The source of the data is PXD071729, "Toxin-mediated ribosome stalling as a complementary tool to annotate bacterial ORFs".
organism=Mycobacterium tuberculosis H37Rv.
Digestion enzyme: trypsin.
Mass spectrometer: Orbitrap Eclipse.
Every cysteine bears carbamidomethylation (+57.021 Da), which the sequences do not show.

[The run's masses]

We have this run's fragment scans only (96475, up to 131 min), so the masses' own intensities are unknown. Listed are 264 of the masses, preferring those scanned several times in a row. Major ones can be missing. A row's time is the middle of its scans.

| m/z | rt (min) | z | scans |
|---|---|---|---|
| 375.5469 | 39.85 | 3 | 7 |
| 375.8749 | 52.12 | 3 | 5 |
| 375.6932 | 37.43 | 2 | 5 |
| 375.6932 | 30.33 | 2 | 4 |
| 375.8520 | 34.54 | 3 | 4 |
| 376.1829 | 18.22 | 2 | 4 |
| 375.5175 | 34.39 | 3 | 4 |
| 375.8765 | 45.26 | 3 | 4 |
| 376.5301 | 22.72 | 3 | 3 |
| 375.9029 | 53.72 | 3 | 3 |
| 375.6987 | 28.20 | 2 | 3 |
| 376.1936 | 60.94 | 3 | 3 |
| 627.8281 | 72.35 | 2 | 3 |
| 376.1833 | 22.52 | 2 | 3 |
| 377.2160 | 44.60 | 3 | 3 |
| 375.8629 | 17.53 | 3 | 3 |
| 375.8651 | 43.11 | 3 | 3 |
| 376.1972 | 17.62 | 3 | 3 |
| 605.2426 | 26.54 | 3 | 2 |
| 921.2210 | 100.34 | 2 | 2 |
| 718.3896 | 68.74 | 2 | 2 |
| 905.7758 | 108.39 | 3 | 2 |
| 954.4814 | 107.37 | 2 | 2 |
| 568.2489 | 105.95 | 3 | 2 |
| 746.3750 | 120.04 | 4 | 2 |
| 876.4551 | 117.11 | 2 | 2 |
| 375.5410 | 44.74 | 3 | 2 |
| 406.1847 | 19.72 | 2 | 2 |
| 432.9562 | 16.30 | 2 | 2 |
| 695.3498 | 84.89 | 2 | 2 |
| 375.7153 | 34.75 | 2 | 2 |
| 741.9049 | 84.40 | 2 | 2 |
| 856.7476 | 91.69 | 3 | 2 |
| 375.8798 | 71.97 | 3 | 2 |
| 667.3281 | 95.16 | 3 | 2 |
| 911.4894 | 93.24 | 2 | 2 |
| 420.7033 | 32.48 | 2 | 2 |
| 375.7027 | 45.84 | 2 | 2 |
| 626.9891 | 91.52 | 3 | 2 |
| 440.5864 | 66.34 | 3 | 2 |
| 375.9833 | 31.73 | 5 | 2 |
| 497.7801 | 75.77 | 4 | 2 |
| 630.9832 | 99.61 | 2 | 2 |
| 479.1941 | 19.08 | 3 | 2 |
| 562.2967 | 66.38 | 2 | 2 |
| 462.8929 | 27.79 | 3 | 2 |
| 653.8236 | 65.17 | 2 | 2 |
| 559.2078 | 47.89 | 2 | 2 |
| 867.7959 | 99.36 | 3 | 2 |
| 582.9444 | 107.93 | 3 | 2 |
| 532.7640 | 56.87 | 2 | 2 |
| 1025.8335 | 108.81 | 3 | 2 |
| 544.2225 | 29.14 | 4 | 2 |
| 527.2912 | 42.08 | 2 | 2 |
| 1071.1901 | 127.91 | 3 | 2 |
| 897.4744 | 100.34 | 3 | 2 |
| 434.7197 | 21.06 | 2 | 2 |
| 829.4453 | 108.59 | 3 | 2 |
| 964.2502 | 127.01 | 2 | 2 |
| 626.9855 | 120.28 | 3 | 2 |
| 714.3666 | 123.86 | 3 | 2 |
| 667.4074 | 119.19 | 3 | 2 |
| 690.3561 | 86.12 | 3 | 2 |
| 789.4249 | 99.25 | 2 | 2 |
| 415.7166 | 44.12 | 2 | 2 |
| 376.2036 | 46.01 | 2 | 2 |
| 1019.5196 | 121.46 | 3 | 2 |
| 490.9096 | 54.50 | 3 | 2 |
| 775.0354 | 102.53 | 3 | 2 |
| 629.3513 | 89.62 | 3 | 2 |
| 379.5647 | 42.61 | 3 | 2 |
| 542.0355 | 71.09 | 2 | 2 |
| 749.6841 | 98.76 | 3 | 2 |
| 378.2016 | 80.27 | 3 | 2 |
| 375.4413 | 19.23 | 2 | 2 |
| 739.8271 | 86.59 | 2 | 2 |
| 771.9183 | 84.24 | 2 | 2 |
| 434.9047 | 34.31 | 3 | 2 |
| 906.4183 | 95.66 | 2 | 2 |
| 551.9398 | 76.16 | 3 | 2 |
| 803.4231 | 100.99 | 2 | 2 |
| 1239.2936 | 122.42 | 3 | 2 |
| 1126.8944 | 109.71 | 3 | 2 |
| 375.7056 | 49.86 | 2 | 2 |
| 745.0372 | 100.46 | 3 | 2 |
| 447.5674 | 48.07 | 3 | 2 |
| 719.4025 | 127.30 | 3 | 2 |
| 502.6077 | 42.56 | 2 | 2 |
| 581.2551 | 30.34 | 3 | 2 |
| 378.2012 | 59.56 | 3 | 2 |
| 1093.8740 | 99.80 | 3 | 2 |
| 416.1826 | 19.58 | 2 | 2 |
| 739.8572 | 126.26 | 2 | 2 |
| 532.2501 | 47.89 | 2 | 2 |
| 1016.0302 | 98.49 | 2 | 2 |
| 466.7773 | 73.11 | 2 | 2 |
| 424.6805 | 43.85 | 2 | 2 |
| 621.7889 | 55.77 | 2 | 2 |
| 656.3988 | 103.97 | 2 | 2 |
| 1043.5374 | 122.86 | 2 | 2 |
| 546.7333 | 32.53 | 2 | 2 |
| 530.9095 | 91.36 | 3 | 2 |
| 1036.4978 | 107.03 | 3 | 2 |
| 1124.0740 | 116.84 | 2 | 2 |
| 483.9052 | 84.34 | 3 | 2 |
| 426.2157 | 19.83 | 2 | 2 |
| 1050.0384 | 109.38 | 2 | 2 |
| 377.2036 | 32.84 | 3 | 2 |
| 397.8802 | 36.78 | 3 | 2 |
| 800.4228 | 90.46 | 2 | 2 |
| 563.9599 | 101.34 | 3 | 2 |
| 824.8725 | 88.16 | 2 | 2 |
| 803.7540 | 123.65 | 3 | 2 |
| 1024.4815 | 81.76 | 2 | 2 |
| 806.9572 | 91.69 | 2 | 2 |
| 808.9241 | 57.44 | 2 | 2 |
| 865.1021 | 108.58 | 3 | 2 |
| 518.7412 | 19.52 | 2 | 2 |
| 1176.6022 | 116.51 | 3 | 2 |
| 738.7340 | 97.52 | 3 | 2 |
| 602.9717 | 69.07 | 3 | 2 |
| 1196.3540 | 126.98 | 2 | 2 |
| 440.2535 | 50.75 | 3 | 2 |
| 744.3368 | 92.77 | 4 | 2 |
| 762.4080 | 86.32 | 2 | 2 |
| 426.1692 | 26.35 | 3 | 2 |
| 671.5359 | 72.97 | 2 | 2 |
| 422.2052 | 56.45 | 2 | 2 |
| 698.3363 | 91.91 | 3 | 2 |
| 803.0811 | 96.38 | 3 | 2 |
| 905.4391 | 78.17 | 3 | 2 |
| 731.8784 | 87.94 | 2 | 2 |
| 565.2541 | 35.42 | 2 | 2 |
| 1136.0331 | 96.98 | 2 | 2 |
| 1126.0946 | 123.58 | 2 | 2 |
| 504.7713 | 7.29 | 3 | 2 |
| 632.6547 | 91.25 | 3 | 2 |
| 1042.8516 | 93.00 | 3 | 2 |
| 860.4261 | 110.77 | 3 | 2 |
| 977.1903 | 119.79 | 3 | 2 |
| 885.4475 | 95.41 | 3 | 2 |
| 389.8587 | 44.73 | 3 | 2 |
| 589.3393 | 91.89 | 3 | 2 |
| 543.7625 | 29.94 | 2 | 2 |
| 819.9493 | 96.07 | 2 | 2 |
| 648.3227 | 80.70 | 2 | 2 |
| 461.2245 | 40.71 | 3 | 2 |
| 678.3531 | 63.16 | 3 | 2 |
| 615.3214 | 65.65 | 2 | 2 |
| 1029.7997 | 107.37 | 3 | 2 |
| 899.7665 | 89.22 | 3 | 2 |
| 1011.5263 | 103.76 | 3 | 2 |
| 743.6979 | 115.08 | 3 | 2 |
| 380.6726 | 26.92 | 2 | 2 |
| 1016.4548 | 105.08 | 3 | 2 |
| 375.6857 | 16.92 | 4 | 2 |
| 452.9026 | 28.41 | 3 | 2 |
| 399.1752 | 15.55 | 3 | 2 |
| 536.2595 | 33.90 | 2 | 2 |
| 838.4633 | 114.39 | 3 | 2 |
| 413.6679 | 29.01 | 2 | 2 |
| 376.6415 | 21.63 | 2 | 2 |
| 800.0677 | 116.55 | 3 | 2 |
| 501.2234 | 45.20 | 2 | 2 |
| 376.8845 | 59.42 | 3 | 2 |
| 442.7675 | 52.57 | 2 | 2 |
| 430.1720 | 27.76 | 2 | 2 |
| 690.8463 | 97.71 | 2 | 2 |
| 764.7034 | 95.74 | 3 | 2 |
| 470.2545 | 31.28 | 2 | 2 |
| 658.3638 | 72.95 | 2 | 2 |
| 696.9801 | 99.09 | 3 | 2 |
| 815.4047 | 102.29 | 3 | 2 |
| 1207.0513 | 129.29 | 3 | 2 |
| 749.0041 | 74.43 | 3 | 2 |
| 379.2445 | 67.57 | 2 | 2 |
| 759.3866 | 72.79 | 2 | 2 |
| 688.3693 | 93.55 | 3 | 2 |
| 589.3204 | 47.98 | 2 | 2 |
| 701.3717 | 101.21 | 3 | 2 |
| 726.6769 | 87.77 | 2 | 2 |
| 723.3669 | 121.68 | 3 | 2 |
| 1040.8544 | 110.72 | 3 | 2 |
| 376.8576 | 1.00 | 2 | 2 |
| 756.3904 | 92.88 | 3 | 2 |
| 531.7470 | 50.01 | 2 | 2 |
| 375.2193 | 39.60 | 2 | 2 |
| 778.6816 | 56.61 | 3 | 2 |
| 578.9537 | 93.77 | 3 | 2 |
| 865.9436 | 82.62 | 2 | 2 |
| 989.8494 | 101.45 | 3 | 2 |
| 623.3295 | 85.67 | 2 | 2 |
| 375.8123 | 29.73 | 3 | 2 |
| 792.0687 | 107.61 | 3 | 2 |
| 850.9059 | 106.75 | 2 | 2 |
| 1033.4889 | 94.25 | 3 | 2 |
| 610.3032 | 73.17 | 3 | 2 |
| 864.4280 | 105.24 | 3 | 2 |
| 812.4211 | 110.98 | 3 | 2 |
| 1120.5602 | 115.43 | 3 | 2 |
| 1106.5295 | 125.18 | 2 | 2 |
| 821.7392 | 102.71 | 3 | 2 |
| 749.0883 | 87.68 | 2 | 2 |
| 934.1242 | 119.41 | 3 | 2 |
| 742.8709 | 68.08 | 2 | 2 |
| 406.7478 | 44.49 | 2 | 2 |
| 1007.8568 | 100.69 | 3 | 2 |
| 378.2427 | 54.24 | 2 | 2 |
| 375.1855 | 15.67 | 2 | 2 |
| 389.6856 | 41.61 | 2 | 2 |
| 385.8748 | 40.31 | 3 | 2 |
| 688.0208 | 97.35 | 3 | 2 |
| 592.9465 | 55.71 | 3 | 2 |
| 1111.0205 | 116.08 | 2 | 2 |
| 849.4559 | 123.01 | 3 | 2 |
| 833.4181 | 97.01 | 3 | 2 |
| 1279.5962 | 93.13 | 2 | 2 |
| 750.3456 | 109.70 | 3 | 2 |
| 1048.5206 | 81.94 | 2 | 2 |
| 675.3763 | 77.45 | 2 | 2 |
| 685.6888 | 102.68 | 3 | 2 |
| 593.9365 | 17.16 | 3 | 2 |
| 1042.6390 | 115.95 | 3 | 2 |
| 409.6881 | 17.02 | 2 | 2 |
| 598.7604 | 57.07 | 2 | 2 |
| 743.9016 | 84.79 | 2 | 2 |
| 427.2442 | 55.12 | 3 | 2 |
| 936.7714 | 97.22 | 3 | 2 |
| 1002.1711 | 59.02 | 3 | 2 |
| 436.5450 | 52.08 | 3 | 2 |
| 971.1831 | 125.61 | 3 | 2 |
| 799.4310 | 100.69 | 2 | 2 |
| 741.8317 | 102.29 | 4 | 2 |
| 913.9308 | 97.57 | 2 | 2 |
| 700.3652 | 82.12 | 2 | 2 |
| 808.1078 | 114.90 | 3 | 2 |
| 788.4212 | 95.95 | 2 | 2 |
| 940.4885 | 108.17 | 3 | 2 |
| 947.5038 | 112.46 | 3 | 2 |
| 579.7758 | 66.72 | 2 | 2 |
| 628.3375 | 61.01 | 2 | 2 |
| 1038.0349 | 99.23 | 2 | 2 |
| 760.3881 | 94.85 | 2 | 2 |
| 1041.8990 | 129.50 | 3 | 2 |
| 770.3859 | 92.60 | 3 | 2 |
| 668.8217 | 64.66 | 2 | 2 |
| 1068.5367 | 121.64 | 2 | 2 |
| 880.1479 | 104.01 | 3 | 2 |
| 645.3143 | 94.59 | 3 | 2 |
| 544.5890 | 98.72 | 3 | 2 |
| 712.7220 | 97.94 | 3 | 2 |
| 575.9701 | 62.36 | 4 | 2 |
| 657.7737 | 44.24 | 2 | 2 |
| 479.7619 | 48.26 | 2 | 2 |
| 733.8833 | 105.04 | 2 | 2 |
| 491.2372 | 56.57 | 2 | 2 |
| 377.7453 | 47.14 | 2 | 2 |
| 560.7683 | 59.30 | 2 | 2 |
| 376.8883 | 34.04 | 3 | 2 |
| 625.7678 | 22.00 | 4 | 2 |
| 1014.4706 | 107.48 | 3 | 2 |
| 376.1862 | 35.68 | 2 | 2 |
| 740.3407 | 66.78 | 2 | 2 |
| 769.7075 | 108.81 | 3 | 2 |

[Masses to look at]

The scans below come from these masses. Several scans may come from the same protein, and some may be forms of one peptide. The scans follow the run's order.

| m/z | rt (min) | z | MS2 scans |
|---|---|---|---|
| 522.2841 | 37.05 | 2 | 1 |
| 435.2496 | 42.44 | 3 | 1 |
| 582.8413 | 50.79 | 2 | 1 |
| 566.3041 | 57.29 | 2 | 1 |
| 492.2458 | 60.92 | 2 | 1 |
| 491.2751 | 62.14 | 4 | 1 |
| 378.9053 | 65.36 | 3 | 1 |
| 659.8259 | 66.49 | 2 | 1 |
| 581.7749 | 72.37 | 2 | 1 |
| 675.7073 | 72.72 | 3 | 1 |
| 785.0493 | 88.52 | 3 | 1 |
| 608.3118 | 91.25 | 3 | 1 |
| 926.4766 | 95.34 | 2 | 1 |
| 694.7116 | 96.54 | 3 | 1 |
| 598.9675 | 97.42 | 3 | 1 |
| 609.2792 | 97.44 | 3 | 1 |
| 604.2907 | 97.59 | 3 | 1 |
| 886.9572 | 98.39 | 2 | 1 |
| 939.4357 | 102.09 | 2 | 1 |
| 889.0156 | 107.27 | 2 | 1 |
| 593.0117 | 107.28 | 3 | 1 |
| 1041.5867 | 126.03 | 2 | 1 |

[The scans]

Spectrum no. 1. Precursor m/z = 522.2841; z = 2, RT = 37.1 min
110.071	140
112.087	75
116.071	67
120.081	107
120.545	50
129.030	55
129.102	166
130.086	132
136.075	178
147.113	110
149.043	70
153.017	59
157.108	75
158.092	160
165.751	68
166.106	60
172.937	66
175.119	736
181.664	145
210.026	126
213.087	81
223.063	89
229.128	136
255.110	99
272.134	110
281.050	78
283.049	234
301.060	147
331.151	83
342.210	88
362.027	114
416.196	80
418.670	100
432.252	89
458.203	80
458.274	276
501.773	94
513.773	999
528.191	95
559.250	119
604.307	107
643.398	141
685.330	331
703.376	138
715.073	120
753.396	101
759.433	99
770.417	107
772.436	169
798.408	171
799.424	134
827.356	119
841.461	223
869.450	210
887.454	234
Assigned peaks: 112.087: immonium R-NH3 | 157.108: y1-H2O | 158.092: y1-NH3 | 175.119: y1 | 229.128: y2-NH3 | 255.110: b2-NH3 | 272.134: b2 | 342.210: y3-NH3 | 458.203: b4 | 513.773: p-NH3^2+ | 643.398: y7 | 685.330: b7 | 770.417: a8 | 772.436: y8 | 798.408: b8 | 869.450: b9 | 887.454: y9
What it could be:
#1 RDEGVAGLAR [high]
Source protein: ESX-1 secretion system protein EccE1 (eccE1, P9WJE9)

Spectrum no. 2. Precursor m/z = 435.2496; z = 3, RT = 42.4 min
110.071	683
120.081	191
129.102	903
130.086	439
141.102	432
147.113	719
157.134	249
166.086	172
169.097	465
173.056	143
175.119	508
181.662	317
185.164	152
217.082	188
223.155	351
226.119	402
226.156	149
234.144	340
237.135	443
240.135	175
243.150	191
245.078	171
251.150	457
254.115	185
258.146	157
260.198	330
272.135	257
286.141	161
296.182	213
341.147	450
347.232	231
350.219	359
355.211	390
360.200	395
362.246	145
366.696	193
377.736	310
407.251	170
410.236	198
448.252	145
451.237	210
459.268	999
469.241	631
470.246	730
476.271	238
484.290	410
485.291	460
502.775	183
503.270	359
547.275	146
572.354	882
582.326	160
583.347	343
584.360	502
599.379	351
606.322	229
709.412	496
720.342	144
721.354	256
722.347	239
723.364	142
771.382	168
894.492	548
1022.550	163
Assigned peaks: 110.071: immonium H | 141.102: a2 | 169.097: b2 | 175.119: y1 | 272.135: y2-NH3 | 350.219: internal-HLV | 355.211: y6^2+ | 360.200: y3 | 366.696: b7^2+ | 410.236: b4 | 459.268: y4 | 503.270: y9-NH3^2+ | 572.354: y5 | 709.412: y6 | 894.492: y8 | 1022.550: y9
What it could be:
#1 PALQGQHLVANR [fairly high]
Source protein: ESX-1 secretion system protein EccE1 (eccE1, P9WJE9)

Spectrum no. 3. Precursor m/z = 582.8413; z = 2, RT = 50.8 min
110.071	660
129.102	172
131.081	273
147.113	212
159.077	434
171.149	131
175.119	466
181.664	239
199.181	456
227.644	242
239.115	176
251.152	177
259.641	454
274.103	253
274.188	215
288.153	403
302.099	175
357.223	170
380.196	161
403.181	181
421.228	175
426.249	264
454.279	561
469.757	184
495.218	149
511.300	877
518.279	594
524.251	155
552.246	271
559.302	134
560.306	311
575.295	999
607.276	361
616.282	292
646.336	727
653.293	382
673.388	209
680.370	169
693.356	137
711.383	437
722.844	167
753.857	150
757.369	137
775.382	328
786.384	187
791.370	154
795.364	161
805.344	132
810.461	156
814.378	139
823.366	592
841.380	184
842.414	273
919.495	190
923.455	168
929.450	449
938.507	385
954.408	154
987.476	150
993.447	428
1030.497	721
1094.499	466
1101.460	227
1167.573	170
Assigned peaks: 110.071: immonium H | 129.102: y1-H2O | 147.113: y1 | 199.181: a2 | 469.757: y9^2+ | 560.306: y5 | 673.388: y6 | 919.495: b9 | 938.507: y9
What it could be:
#1 LIGAHIGQEVK [fairly high]
Source protein: ESX-1 secretion system protein EccE1 (eccE1, P9WJE9)

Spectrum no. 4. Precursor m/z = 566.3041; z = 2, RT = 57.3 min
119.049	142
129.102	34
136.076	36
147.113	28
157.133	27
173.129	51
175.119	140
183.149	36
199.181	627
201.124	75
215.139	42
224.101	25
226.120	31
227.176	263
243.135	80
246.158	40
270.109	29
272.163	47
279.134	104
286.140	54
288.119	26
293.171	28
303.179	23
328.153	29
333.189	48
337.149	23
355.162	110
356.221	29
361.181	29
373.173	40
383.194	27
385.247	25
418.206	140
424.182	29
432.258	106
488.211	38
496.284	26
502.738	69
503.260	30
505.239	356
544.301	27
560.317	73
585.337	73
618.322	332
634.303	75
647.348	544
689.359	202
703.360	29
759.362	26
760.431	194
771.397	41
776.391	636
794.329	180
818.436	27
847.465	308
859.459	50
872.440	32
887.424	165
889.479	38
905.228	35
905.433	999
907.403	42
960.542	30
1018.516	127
Assigned peaks: 173.129: internal-LS-CO | 175.119: y1 | 199.181: a2 | 201.124: internal-LS | 215.139: internal-LE-CO | 227.176: b2 | 243.135: internal-LE | 270.109: internal-ESA-H2O | 272.163: internal-SAL | 288.119: internal-ESA | 356.221: b3 | 361.181: y3 | 418.206: y4 | 488.211: y5-NH3 | 505.239: y5 | 618.322: y6 | 689.359: y7 | 759.362: y8-NH3 | 776.391: y8 | 887.424: y9-H2O | 905.433: y9 | 1018.516: y10
What it could be:
#1 LLESALSGGER [high]
Source protein: Ribonuclease VapC13 (vapC13, P9WFA1)
Likely interfering peptide: AGPLCMAEGAR/2 at m/z 566.77, with 226.120: b3 | 246.158: y2 | 303.179: y3 | 503.260: y5 | 634.303: y6 | 794.329: y7

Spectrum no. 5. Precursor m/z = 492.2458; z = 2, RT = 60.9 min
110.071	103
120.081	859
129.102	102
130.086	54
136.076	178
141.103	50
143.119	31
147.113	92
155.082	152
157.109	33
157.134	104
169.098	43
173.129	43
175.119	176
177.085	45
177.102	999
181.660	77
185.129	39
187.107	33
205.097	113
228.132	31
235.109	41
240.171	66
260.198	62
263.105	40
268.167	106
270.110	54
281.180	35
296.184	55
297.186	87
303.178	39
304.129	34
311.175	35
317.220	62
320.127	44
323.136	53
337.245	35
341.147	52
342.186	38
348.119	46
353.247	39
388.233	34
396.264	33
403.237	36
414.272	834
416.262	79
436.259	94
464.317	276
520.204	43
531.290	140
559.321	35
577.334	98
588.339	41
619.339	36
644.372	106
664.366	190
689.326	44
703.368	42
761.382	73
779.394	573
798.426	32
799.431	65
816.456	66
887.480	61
Assigned peaks: 120.081: immonium F | 129.102: y1-H2O | 130.086: y1-NH3 | 136.076: immonium Y | 147.113: y1 | 155.082: internal-PG | 177.102: a2 | 205.097: b2 | 260.198: y2 | 268.167: internal-PGI | 317.220: y3 | 320.127: b3 | 396.264: y4-H2O | 414.272: y4 | 577.334: y5 | 664.366: y6 | 761.382: y7-H2O | 779.394: y7
What it could be:
#1 GFDSYPGIK [high]
Source protein: Ribonuclease VapC13 (vapC13, P9WFA1)

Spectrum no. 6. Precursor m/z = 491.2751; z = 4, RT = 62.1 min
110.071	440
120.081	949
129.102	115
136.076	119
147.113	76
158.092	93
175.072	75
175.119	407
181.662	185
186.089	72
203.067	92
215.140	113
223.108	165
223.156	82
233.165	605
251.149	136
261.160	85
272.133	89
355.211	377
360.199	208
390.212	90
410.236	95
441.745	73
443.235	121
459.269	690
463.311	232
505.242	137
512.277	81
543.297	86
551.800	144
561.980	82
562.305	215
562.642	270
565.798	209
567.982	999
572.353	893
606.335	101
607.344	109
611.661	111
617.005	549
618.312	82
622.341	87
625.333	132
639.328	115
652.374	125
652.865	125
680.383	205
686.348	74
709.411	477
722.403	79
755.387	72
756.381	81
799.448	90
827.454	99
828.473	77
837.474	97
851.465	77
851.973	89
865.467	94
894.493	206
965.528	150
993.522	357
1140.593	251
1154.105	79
Compared with scan 2, the neutral mass is about 658.34 Da heavier. Recurring here: that scan's y1, y3, y4, y5, y6, y6^2+ and y8. Moved by the same mass: scan 2's b2 to 827.454 (b8 here).
Assigned peaks: 110.071: immonium H | 120.081: immonium F | 158.092: y1-NH3 | 175.119: y1 | 186.089: internal-GQ | 223.156: internal-HL-CO | 233.165: a2 | 251.149: internal-HL | 261.160: b2 | 272.133: y2-NH3 | 355.211: y6^2+ | 360.199: y3 | 459.269: y4 | 567.982: y16^3+ | 572.353: y5 | 617.005: y17^3+ | 652.374: y12^2+ | 709.411: y6 | 827.454: b8 | 837.474: y7 | 851.465: y16^2+ | 851.973: y16^2+ M+1 | 894.493: y8
What it could be:
#1 LFGGQRPALQGQHLVANR [high]
Source protein: ESX-1 secretion system protein EccE1 (eccE1, P9WJE9)

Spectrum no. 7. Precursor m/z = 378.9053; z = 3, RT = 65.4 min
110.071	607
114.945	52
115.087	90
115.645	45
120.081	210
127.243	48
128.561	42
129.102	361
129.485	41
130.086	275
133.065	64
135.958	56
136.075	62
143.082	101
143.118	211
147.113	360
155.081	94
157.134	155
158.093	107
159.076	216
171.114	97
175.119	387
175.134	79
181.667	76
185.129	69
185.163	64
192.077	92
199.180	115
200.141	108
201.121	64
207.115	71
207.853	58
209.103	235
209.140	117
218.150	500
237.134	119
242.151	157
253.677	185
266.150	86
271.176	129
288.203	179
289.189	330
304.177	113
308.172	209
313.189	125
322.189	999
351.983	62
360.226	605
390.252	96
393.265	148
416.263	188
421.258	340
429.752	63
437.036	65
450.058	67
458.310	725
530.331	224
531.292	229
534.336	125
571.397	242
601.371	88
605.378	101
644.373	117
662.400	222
Assigned peaks: 110.071: immonium H | 115.087: internal-AA-CO | 129.102: y1-H2O | 130.086: y1-NH3 | 143.082: internal-AA | 143.118: internal-GL-CO | 147.113: y1 | 157.134: a2 | 171.114: internal-GL | 185.129: b2 | 200.141: y2-H2O | 201.121: y2-NH3 | 209.103: internal-AH | 209.140: internal-HV-CO | 218.150: y2 | 237.134: internal-HV | 242.151: internal-LAG | 271.176: y3-H2O | 289.189: y3 | 304.177: b3-H2O | 308.172: internal-AHV | 313.189: internal-AGLA | 322.189: b3 | 360.226: y4 | 393.265: a4 | 421.258: b4 | 530.331: y6 | 534.336: b5 | 601.371: y7 | 605.378: b6 | 662.400: b7
What it could be:
#1 LAHVLAGLAAAK [high]
Source protein: GTP 3',8-cyclase 2 (moaA2, P9WJS1)

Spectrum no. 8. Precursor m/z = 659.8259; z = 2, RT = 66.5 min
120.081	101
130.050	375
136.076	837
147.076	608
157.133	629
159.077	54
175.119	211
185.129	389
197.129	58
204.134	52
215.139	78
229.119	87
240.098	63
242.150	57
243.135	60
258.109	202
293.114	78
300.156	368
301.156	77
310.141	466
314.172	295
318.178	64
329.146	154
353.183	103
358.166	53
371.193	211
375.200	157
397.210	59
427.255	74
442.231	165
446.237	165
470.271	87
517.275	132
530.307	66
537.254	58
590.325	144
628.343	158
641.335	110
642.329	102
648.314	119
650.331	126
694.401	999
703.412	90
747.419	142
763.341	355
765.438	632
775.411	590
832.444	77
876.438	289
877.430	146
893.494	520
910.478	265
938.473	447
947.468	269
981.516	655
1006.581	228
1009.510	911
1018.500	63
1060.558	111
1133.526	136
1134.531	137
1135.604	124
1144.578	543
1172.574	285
Assigned peaks: 120.081: immonium F | 130.050: y1-NH3 | 136.076: immonium Y | 147.076: y1 | 293.114: y2-NH3 | 310.141: y2 | 470.271: b4 | 628.343: b6 | 747.419: a7 | 775.411: b7 | 910.478: a8 | 938.473: b8 | 981.516: a9 | 1009.510: b9 | 1144.578: a10 | 1172.574: b10
What it could be:
#1 RIAETGFYAYQ [fairly high]
Source protein: Cell division protein SepF (sepF, P9WGJ5)
Likely interfering peptide: ALELQAPSVVHR/2 at m/z 660.38, with 175.119: y1 | 185.129: b2 | 314.172: b3 | 427.255: b4 | 694.401: y6 | 765.438: y7 | 893.494: y8 | 1006.581: y9

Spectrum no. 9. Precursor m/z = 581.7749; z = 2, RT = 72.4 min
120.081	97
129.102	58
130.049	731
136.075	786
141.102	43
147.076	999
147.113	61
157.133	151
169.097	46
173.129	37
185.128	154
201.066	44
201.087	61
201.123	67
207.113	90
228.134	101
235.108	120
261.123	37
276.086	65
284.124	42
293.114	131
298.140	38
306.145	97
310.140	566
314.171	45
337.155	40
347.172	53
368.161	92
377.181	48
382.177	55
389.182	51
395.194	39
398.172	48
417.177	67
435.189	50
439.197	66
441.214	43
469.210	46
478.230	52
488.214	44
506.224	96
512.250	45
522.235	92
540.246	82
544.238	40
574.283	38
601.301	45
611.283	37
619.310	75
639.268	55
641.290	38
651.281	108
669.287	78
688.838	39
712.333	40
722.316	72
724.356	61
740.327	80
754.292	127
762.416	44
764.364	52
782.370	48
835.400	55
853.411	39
Compared with scan 8, this peptide measures about 156.10 Da lighter. Recurring here: scan 8's y1 and y2. Moved by the same mass: that scan's b4 to 314.171 (b3 here), b7 to 619.310 (b6 here), b8 to 782.370 (b7 here), b9 to 853.411 (b8 here).
Assigned peaks: 120.081: immonium F | 130.049: y1-NH3 | 136.075: immonium Y | 147.076: y1 | 157.133: a2 | 185.128: b2 | 201.087: internal-AE | 207.113: internal-YA-CO | 235.108: internal-YA | 293.114: y2-NH3 | 306.145: internal-TGF | 310.140: y2 | 314.171: b3 | 368.161: internal-GFY | 382.177: internal-FYA | 398.172: internal-YAY | 435.189: internal-ETGF | 439.197: internal-GFYA | 469.210: internal-TGFY | 544.238: y4 | 601.301: b6-H2O | 619.310: b6 | 764.364: b7-H2O | 782.370: b7 | 835.400: b8-H2O | 853.411: b8
What it could be:
#1 IAETGFYAYQ [high]
Source protein: Cell division protein SepF (sepF, P9WGJ5)

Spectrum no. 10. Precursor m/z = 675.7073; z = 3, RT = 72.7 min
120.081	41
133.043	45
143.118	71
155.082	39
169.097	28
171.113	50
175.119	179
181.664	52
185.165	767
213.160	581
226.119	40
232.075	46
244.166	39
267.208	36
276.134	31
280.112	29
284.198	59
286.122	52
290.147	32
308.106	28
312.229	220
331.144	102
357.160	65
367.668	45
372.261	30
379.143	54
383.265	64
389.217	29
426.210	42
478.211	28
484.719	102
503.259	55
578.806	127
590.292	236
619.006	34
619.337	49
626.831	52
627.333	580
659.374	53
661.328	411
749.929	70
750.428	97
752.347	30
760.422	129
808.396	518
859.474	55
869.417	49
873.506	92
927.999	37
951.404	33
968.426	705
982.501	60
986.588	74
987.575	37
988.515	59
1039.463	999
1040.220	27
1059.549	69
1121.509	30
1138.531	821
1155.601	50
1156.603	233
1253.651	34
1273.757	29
Assigned peaks: 143.118: a2 | 171.113: b2 | 244.166: y2 | 372.261: y3 | 619.006: y18^3+ | 619.337: y18^3+ M+1 | 659.374: y6 | 749.929: y14^2+ | 750.428: y14^2+ M+1 | 760.422: y7 | 873.506: y8 | 927.999: y18^2+ | 986.588: y9
What it could be:
#1 VAPGMAPQSTVLLTTADKPK [fairly high]
Source protein: ESX-1 secretion system protein EccE1 (eccE1, P9WJE9)
Likely interfering peptide: VIVACFASNVDR/2 at m/z 675.85, with 175.119: y1 | 213.160: b2 | 290.147: y2 | 312.229: b3 | 383.265: b4 | 389.217: y3 | 503.259: y4 | 590.292: y5 | 661.328: y6 | 808.396: y7 | 968.426: y8 | 1039.463: y9 | 1138.531: y10

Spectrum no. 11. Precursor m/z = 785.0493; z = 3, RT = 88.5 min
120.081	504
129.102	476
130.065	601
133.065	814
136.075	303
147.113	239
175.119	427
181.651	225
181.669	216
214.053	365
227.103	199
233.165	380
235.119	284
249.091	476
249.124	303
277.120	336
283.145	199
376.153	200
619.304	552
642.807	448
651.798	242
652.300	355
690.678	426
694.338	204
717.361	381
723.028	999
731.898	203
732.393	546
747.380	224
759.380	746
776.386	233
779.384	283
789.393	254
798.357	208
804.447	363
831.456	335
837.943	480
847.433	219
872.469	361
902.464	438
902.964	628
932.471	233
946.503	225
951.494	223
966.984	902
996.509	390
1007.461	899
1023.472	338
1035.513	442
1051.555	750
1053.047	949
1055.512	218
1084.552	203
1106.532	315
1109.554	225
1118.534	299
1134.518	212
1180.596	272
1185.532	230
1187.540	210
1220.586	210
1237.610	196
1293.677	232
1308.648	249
Assigned peaks: 120.081: immonium F | 175.119: y1 | 717.361: b13^2+ | 759.380: b7 | 779.384: p-NH3^3+ | 789.393: y7 | 847.433: y15^2+ | 872.469: b8 | 1007.461: y9 | 1106.532: y10 | 1134.518: b10
What it could be:
#1 FRDGSPVIM[Oxidation]DLVSMDNADAKR [fairly high]
Source protein: Cell division protein SepF (sepF, P9WGJ5)

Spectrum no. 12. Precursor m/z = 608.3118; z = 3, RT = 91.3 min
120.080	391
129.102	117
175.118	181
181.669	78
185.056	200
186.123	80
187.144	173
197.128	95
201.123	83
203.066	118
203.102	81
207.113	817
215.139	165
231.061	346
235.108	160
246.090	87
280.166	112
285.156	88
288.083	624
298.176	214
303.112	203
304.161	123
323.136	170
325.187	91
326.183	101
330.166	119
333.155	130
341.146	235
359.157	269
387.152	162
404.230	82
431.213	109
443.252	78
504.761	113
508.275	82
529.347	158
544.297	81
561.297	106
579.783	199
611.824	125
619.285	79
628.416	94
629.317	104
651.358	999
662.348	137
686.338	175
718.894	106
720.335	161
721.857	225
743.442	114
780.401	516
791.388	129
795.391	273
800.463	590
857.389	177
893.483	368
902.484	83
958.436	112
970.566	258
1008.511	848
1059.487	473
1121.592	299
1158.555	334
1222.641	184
Assigned peaks: 175.118: y1 | 203.066: a2 | 231.061: b2 | 288.083: b3 | 326.183: y5^2+ | 330.166: internal-TID | 359.157: a4 | 387.152: b4 | 431.213: internal-TTID | 443.252: internal-TIDI | 504.761: y8^2+ | 561.297: y9^2+ | 611.824: y10^2+ | 651.358: y5 | 662.348: y11^2+ | 718.894: y12^2+ | 780.401: y6 | 893.483: y7 | 1008.511: y8 | 1121.592: y9 | 1222.641: y10
What it could be:
#1 DDGVLTTIDIEPEHLR [high]
Source protein: Probable O-methyltransferase Rv1220c (Rv1220c, P9WJZ7)
Likely interfering peptide: MNGLGDVLAVAR/2 at m/z 608.33, with 246.090: b2 | 303.112: b3 | 529.347: y5 | 628.416: y6 | 743.442: y7 | 800.463: y8 | 970.566: y10

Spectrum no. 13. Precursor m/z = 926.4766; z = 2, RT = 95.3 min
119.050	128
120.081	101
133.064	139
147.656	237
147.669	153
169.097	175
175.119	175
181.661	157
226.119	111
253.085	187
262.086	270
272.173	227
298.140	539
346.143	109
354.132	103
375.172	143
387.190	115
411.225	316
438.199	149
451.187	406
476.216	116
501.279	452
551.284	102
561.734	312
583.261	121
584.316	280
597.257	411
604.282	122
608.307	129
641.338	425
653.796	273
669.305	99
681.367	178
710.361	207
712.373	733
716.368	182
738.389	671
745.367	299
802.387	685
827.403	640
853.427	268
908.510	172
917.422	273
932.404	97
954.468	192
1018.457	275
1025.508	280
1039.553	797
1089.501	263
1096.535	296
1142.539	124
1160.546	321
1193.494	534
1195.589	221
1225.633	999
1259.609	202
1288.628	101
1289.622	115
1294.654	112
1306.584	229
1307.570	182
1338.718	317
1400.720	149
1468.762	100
Assigned peaks: 175.119: y1 | 226.119: internal-AGP | 272.173: y2 | 298.140: internal-PAE | 411.225: internal-PAEL | 584.316: y5 | 608.307: b7-H2O | 641.338: y6 | 712.373: y7 | 827.403: y8 | 1039.553: y10 | 1225.633: y11 | 1338.718: y12
What it could be:
#1 GSAPAELWLVDAGPNTPR via the M+1 peak [high]
Source protein: GTP 3',8-cyclase 2 (moaA2, P9WJS1)

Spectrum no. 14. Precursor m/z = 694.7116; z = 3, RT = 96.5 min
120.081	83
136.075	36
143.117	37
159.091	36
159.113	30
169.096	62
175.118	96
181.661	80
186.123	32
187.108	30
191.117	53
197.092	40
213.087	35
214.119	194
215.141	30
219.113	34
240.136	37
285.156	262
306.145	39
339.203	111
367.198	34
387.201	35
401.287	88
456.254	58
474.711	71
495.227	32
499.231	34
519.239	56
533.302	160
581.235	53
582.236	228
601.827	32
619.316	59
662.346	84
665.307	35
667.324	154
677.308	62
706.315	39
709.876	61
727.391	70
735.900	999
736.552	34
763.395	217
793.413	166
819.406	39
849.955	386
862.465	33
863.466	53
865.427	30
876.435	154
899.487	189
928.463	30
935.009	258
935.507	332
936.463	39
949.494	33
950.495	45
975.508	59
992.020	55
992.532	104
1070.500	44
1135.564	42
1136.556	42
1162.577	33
Assigned peaks: 175.118: y1 | 186.123: a2 | 197.092: b2-NH3 | 213.087: internal-DP | 214.119: b2 | 285.156: b3 | 367.198: b4-NH3 | 401.287: y3 | 727.391: y13-NH3^2+ | 735.900: y13^2+ | 793.413: y14^2+ | 849.955: y15^2+ | 899.487: y16^2+ | 935.009: y17^2+ | 935.507: y17^2+ M+1 | 950.495: b10-H2O | 992.020: y18^2+
What it could be:
#1 VNAVLDPTTGREDVVDLLR [fairly high]
Source protein: GTP 3',8-cyclase 2 (moaA2, P9WJS1)
Likely interfering peptide: AFSVQMPALGESVTEGTVTR/3 at m/z 694.02, with 219.113: b2 | 306.145: b3 | 533.302: y5 | 662.346: y6 | 763.395: y7 | 862.465: y8 | 949.494: y9 | 1135.564: y11

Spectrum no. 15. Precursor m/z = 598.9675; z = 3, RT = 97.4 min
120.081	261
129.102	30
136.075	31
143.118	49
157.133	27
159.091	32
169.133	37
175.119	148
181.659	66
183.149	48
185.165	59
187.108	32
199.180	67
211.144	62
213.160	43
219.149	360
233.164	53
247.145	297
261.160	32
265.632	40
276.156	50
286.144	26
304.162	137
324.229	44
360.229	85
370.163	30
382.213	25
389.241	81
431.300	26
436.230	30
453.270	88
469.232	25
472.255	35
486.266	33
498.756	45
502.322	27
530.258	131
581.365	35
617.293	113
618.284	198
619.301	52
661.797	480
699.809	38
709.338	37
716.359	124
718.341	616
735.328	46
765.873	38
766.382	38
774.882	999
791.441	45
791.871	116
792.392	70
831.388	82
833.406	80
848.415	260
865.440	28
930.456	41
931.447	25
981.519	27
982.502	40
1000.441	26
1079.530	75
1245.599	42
Assigned peaks: 120.081: immonium F | 175.119: y1 | 187.108: internal-VS | 219.149: a2 | 233.164: internal-FL-CO | 247.145: b2 | 261.160: internal-FL | 265.632: y4^2+ | 304.162: y2 | 360.229: b3 | 530.258: y4 | 617.293: y5 | 618.284: y11^2+ | 661.797: y12^2+ | 709.338: y13-H2O^2+ | 716.359: y6 | 718.341: y13^2+ | 765.873: y14-H2O^2+ | 774.882: y14^2+ | 831.388: y7 | 848.415: y15^2+ | 865.440: b8 | 930.456: y8
What it could be:
#1 VFLLSPADVDVSPEER with a sodium ion in place of a proton (+21.982 Da) (unlocalised) [fairly high]
Source protein: Cell division protein SepF (sepF, P9WGJ5)

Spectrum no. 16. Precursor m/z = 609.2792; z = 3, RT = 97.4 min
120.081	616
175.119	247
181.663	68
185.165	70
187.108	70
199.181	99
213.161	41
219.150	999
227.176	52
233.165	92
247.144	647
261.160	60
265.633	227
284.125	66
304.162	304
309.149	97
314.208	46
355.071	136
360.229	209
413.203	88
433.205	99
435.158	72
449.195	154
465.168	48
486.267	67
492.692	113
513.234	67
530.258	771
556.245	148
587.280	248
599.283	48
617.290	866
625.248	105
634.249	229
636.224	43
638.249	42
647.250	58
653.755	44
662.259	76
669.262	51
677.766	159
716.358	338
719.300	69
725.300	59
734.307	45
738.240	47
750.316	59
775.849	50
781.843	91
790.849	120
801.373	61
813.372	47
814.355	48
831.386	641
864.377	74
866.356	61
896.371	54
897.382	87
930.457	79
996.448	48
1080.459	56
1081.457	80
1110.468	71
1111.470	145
Compared with scan 15, this peptide measures about 30.94 Da heavier. The peaks in common include that scan's y1, y2, y4, y4^2+, y5, y6, y7 and y8. Shifted by that mass: that scan's b8 to 896.371.
Assigned peaks: 120.081: immonium F | 175.119: y1 | 187.108: internal-VS | 199.181: internal-LL-CO | 219.150: a2 | 227.176: internal-LL | 233.165: internal-FL-CO | 247.144: b2 | 261.160: internal-FL | 265.633: y4^2+ | 304.162: y2 | 309.149: y5^2+ | 314.208: internal-LLS | 360.229: b3 | 413.203: internal-VSPE | 433.205: y3 | 513.234: y4-NH3 | 530.258: y4 | 599.283: y5-H2O | 617.290: y5 | 716.358: y6 | 813.372: y7-H2O | 814.355: y7-NH3 | 831.386: y7 | 896.371: b8 | 930.457: y8 | 1110.468: b10
What it could be:
#1 VFLLSPADVDVSPEER with an iron(III) ion in place of three protons (+52.911 Da); the site is not settled [fairly high]
Source protein: Cell division protein SepF (sepF, P9WGJ5)

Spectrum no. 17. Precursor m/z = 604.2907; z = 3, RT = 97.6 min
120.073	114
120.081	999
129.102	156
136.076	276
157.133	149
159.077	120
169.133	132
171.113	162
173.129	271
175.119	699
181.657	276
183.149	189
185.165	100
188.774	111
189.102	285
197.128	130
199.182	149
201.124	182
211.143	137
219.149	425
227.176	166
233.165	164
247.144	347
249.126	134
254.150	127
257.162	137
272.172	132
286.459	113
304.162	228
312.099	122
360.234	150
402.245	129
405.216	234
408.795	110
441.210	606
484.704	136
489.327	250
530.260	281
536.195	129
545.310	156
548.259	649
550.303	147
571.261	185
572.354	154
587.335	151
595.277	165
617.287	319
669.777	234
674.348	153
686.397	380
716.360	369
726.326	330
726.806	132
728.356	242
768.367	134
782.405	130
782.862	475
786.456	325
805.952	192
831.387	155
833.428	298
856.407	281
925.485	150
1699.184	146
Relative to scan 16, this peptide measures about 14.97 Da lighter. Recurring here: that scan's b2, b3, y1, y2, y4, y5, y6 and y7.
Assigned peaks: 120.081: immonium F | 175.119: y1 | 219.149: a2 | 247.144: b2 | 304.162: y2 | 360.234: b3 | 530.260: y4 | 617.287: y5 | 669.777: y12^2+ | 716.360: y6 | 726.326: y13^2+ | 782.862: y14^2+ | 831.387: y7 | 856.407: y15^2+
What it could be:
#1 VFLLSPADVDVSPEER + a calcium ion in place of two protons (+37.947 Da) (site open) [fairly high]
Source protein: Cell division protein SepF (sepF, P9WGJ5)

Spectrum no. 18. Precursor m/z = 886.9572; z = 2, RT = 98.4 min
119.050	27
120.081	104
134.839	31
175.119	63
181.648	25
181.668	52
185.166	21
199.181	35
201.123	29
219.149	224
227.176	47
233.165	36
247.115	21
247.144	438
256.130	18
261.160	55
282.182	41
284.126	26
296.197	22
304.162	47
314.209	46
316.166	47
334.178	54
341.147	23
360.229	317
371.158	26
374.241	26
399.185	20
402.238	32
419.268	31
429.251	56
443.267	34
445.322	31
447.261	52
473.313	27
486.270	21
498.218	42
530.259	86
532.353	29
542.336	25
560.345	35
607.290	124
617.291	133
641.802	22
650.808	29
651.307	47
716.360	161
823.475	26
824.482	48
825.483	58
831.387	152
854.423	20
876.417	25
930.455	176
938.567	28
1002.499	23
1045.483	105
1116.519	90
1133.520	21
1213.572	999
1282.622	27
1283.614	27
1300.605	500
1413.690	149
Relative to scan 15, the neutral mass is about 21.98 Da lighter. Shared peaks include scan 15's b3, y1, y2, y4, y5, y6, y7 and y8. Shifted by that mass, divided by the ion's charge: scan 15's y11^2+ to 607.290, y12^2+ to 650.808.
Assigned peaks: 120.081: immonium F | 175.119: y1 | 199.181: internal-LL-CO | 201.123: internal-LS | 219.149: a2 | 227.176: internal-LL | 233.165: internal-FL-CO | 247.144: b2 | 256.130: internal-SPA | 261.160: internal-FL | 284.126: internal-PAD | 296.197: internal-LLS-H2O | 304.162: y2 | 314.209: internal-LLS | 360.229: b3 | 371.158: internal-SPAD | 399.185: internal-DVSP | 473.313: b4 | 498.218: internal-PADVD | 530.259: y4 | 532.353: a5 | 542.336: b5-H2O | 560.345: b5 | 607.290: y11^2+ | 617.291: y5 | 641.802: y12-H2O^2+ | 650.808: y12^2+ | 716.360: y6 | 831.387: y7 | 930.455: y8 | 1045.483: y9 | 1116.519: y10 | 1213.572: y11 | 1300.605: y12 | 1413.690: y13
What it could be:
#1 VFLLSPADVDVSPEER [high]
Source protein: Cell division protein SepF (sepF, P9WGJ5)

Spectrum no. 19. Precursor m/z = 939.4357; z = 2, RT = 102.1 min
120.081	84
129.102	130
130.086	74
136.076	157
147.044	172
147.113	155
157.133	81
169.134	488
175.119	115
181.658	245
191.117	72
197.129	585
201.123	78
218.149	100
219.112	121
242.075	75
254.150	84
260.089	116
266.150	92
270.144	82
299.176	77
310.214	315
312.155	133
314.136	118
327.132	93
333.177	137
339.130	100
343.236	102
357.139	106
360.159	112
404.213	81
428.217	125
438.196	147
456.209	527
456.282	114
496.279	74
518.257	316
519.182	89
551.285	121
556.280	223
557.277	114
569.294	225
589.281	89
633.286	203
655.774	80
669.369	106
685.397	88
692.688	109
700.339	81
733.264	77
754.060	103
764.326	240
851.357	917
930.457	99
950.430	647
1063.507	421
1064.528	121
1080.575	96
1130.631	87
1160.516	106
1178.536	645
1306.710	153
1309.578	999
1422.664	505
Assigned peaks: 129.102: y1-H2O | 130.086: y1-NH3 | 147.113: y1 | 169.134: internal-PV-CO | 197.129: internal-PV | 201.123: y2-NH3 | 218.149: y2 | 242.075: b3-H2O | 260.089: b3 | 310.214: internal-PVI | 333.177: y3 | 339.130: b4-H2O | 357.139: b4 | 360.159: internal-IMD | 404.213: y4 | 428.217: a5 | 438.196: b5-H2O | 456.209: b5 | 518.257: y5 | 551.285: b6-H2O | 556.280: internal-PVIMD | 569.294: b6 | 633.286: y6 | 669.369: internal-PVIMDL | 700.339: b7 | 764.326: y7 | 851.357: y8 | 950.430: y9 | 1063.507: y10 | 1160.516: y11-H2O | 1178.536: y11 | 1309.578: y12 | 1422.664: y13
What it could be:
#1 DGSPVIMDLVSMDNADAK [high]
Source protein: Cell division protein SepF (sepF, P9WGJ5)

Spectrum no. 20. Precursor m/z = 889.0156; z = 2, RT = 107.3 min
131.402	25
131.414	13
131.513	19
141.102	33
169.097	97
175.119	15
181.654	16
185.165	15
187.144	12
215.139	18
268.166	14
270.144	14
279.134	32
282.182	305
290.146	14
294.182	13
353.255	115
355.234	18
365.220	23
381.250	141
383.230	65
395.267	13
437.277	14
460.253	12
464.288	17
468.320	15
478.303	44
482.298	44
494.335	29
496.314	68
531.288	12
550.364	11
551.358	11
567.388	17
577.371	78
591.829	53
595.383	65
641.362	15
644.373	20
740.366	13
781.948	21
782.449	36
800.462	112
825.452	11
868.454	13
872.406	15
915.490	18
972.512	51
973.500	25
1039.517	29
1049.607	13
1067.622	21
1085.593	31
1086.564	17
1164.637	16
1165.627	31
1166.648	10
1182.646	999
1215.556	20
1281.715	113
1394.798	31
Assigned peaks: 141.102: internal-PA-CO | 169.097: internal-PA | 187.144: a2 | 215.139: b2 | 268.166: internal-PLG | 270.144: internal-TPA | 282.182: internal-PAL | 290.146: y2 | 294.182: b3-H2O | 355.234: a4 | 365.220: b4-H2O | 381.250: internal-PALV | 383.230: b4 | 460.253: y4 | 468.320: a5 | 478.303: b5-H2O | 496.314: b5 | 531.288: y5 | 567.388: a6 | 577.371: b6-H2O | 591.829: y12^2+ | 595.383: b6 | 641.362: y13^2+ | 644.373: y6 | 781.948: y16^2+ | 782.449: y8-H2O | 800.462: y8 | 915.490: y9 | 972.512: y10 | 1085.593: y11 | 1164.637: y12-H2O | 1165.627: y12-NH3 | 1182.646: y12 | 1281.715: y13 | 1394.798: y14
What it could be:
#1 LTPALVPLGDGVLAAVRD [high]
Source protein: Probable O-methyltransferase Rv1220c (Rv1220c, P9WJZ7)

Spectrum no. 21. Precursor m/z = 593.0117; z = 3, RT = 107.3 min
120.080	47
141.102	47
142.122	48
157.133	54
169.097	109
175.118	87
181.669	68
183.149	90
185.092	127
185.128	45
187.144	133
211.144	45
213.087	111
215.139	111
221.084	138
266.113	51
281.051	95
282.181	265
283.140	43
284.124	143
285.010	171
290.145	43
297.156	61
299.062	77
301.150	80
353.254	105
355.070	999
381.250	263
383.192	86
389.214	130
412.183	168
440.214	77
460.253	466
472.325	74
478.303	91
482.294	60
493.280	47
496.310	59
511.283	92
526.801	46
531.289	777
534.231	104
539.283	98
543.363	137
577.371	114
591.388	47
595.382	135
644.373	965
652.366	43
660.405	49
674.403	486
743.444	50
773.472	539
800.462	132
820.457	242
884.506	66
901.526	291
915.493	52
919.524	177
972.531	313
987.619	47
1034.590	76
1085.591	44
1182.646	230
Same neutral mass as scan 20, at another charge and at about the same time. Recurring here: scan 20's y2, y4, y5, y6, y8, y9, y11 and y12.
Assigned peaks: 187.144: a2 | 215.139: b2 | 282.181: internal-PAL | 290.145: y2 | 381.250: internal-PALV | 383.192: internal-PLGD | 389.214: y3 | 440.214: internal-PLGDG | 460.253: y4 | 478.303: b5-H2O | 496.310: b5 | 531.289: y5 | 539.283: internal-PLGDGV | 577.371: b6-H2O | 591.388: internal-PALVPL | 595.382: b6 | 644.373: y6 | 743.444: y7 | 800.462: y8 | 915.493: y9 | 1034.590: b11 | 1085.591: y11 | 1182.646: y12
What it could be:
#1 LTPALVPLGDGVLAAVRD [high]
Source protein: Probable O-methyltransferase Rv1220c (Rv1220c, P9WJZ7)
Likely interfering peptide: DPAQVMAALLR/2 at m/z 592.83, with 175.118: y1 | 213.087: b2 | 284.124: b3 | 412.183: b4 | 472.325: y4 | 543.363: y5 | 674.403: y6 | 773.472: y7 | 901.526: y8

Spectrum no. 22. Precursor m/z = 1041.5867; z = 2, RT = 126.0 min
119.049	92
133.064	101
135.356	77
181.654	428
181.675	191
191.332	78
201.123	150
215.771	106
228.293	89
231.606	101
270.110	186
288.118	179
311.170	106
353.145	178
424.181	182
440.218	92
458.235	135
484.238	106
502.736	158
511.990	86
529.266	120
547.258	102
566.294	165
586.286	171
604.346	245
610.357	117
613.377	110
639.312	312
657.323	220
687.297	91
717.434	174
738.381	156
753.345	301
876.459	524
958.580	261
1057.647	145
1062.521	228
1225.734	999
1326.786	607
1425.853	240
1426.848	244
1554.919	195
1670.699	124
Assigned peaks: 201.123: y2-NH3 | 270.110: b3-H2O | 288.118: b3 | 440.218: b5-H2O | 529.266: b6 | 586.286: b7 | 604.346: y5 | 613.377: y12^2+ | 639.312: b8-H2O | 657.323: b8 | 717.434: y6 | 738.381: b9-H2O | 958.580: y9 | 1057.647: y10 | 1225.734: y12 | 1326.786: y13 | 1425.853: y14 | 1426.848: y14 M+1
What it could be:
#1 ATDIGAGAVTPAVGALLCLLAK [fairly high]
Source protein: Probable O-methyltransferase Rv1220c (Rv1220c, P9WJZ7)

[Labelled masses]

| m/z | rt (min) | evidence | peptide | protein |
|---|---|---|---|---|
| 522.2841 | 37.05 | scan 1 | RDEGVAGLAR | eccE1 |
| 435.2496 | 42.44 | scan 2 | PALQGQHLVANR | eccE1 |
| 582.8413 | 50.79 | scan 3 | LIGAHIGQEVK | eccE1 |
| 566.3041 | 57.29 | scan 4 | LLESALSGGER | vapC13 |
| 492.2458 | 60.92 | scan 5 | GFDSYPGIK | vapC13 |
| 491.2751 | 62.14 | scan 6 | LFGGQRPALQGQHLVANR | eccE1 |
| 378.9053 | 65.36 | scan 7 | LAHVLAGLAAAK | moaA2 |
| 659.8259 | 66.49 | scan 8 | RIAETGFYAYQ | sepF |
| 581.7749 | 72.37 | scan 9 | IAETGFYAYQ | sepF |
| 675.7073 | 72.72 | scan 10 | VAPGMAPQSTVLLTTADKPK | eccE1 |
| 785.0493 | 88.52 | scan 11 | FRDGSPVIM[Oxidation]DLVSMDNADAKR | sepF |
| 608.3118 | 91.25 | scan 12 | DDGVLTTIDIEPEHLR | Rv1220c |
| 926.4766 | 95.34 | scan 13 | GSAPAELWLVDAGPNTPR via the M+1 peak | moaA2 |
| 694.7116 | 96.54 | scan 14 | VNAVLDPTTGREDVVDLLR | moaA2 |
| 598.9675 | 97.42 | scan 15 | VFLLSPADVDVSPEER with a sodium ion in place of a proton (+21.982 Da) (unlocalised) | sepF |
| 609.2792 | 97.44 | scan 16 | VFLLSPADVDVSPEER + an iron(III) ion in place of three protons (+52.911 Da) (site open) | sepF |
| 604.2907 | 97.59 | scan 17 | VFLLSPADVDVSPEER and a calcium ion in place of two protons (+37.947 Da), position not fixed by the fragments | sepF |
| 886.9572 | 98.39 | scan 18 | VFLLSPADVDVSPEER | sepF |
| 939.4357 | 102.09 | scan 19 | DGSPVIMDLVSMDNADAK | sepF |
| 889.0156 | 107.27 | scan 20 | LTPALVPLGDGVLAAVRD | Rv1220c |
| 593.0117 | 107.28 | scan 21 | LTPALVPLGDGVLAAVRD | Rv1220c |
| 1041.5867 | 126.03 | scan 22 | ATDIGAGAVTPAVGALLCLLAK | Rv1220c |

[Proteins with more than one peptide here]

- Scans 1, 2, 3, 6 and 10: 5 peptides of ESX-1 secretion system protein EccE1 (eccE1, P9WJE9). These scans cover residues 201-210, 288-307, 315-332 and 399-409 of its 462 residues.
- Scans 4 and 5: 2 peptides of Ribonuclease VapC13 (vapC13, P9WFA1). These scans cover residues 26-36 and 120-128 of its 131 residues.
- Scans 7, 13 and 14: 3 peptides of GTP 3',8-cyclase 2 (moaA2, P9WJS1). These scans cover residues 166-177, 186-204 and 256-273 of its 360 residues.
- Scans 8, 9, 11, 15, 16, 17, 18 and 19: 5 peptides of Cell division protein SepF (sepF, P9WGJ5). These scans cover residues 148-168, 191-206 and 208-218 of its 218 residues.
- Scans 12, 20, 21 and 22: 3 peptides of Probable O-methyltransferase Rv1220c (Rv1220c, P9WJZ7). These scans cover residues 43-64, 91-106 and 207-224 of its 224 residues.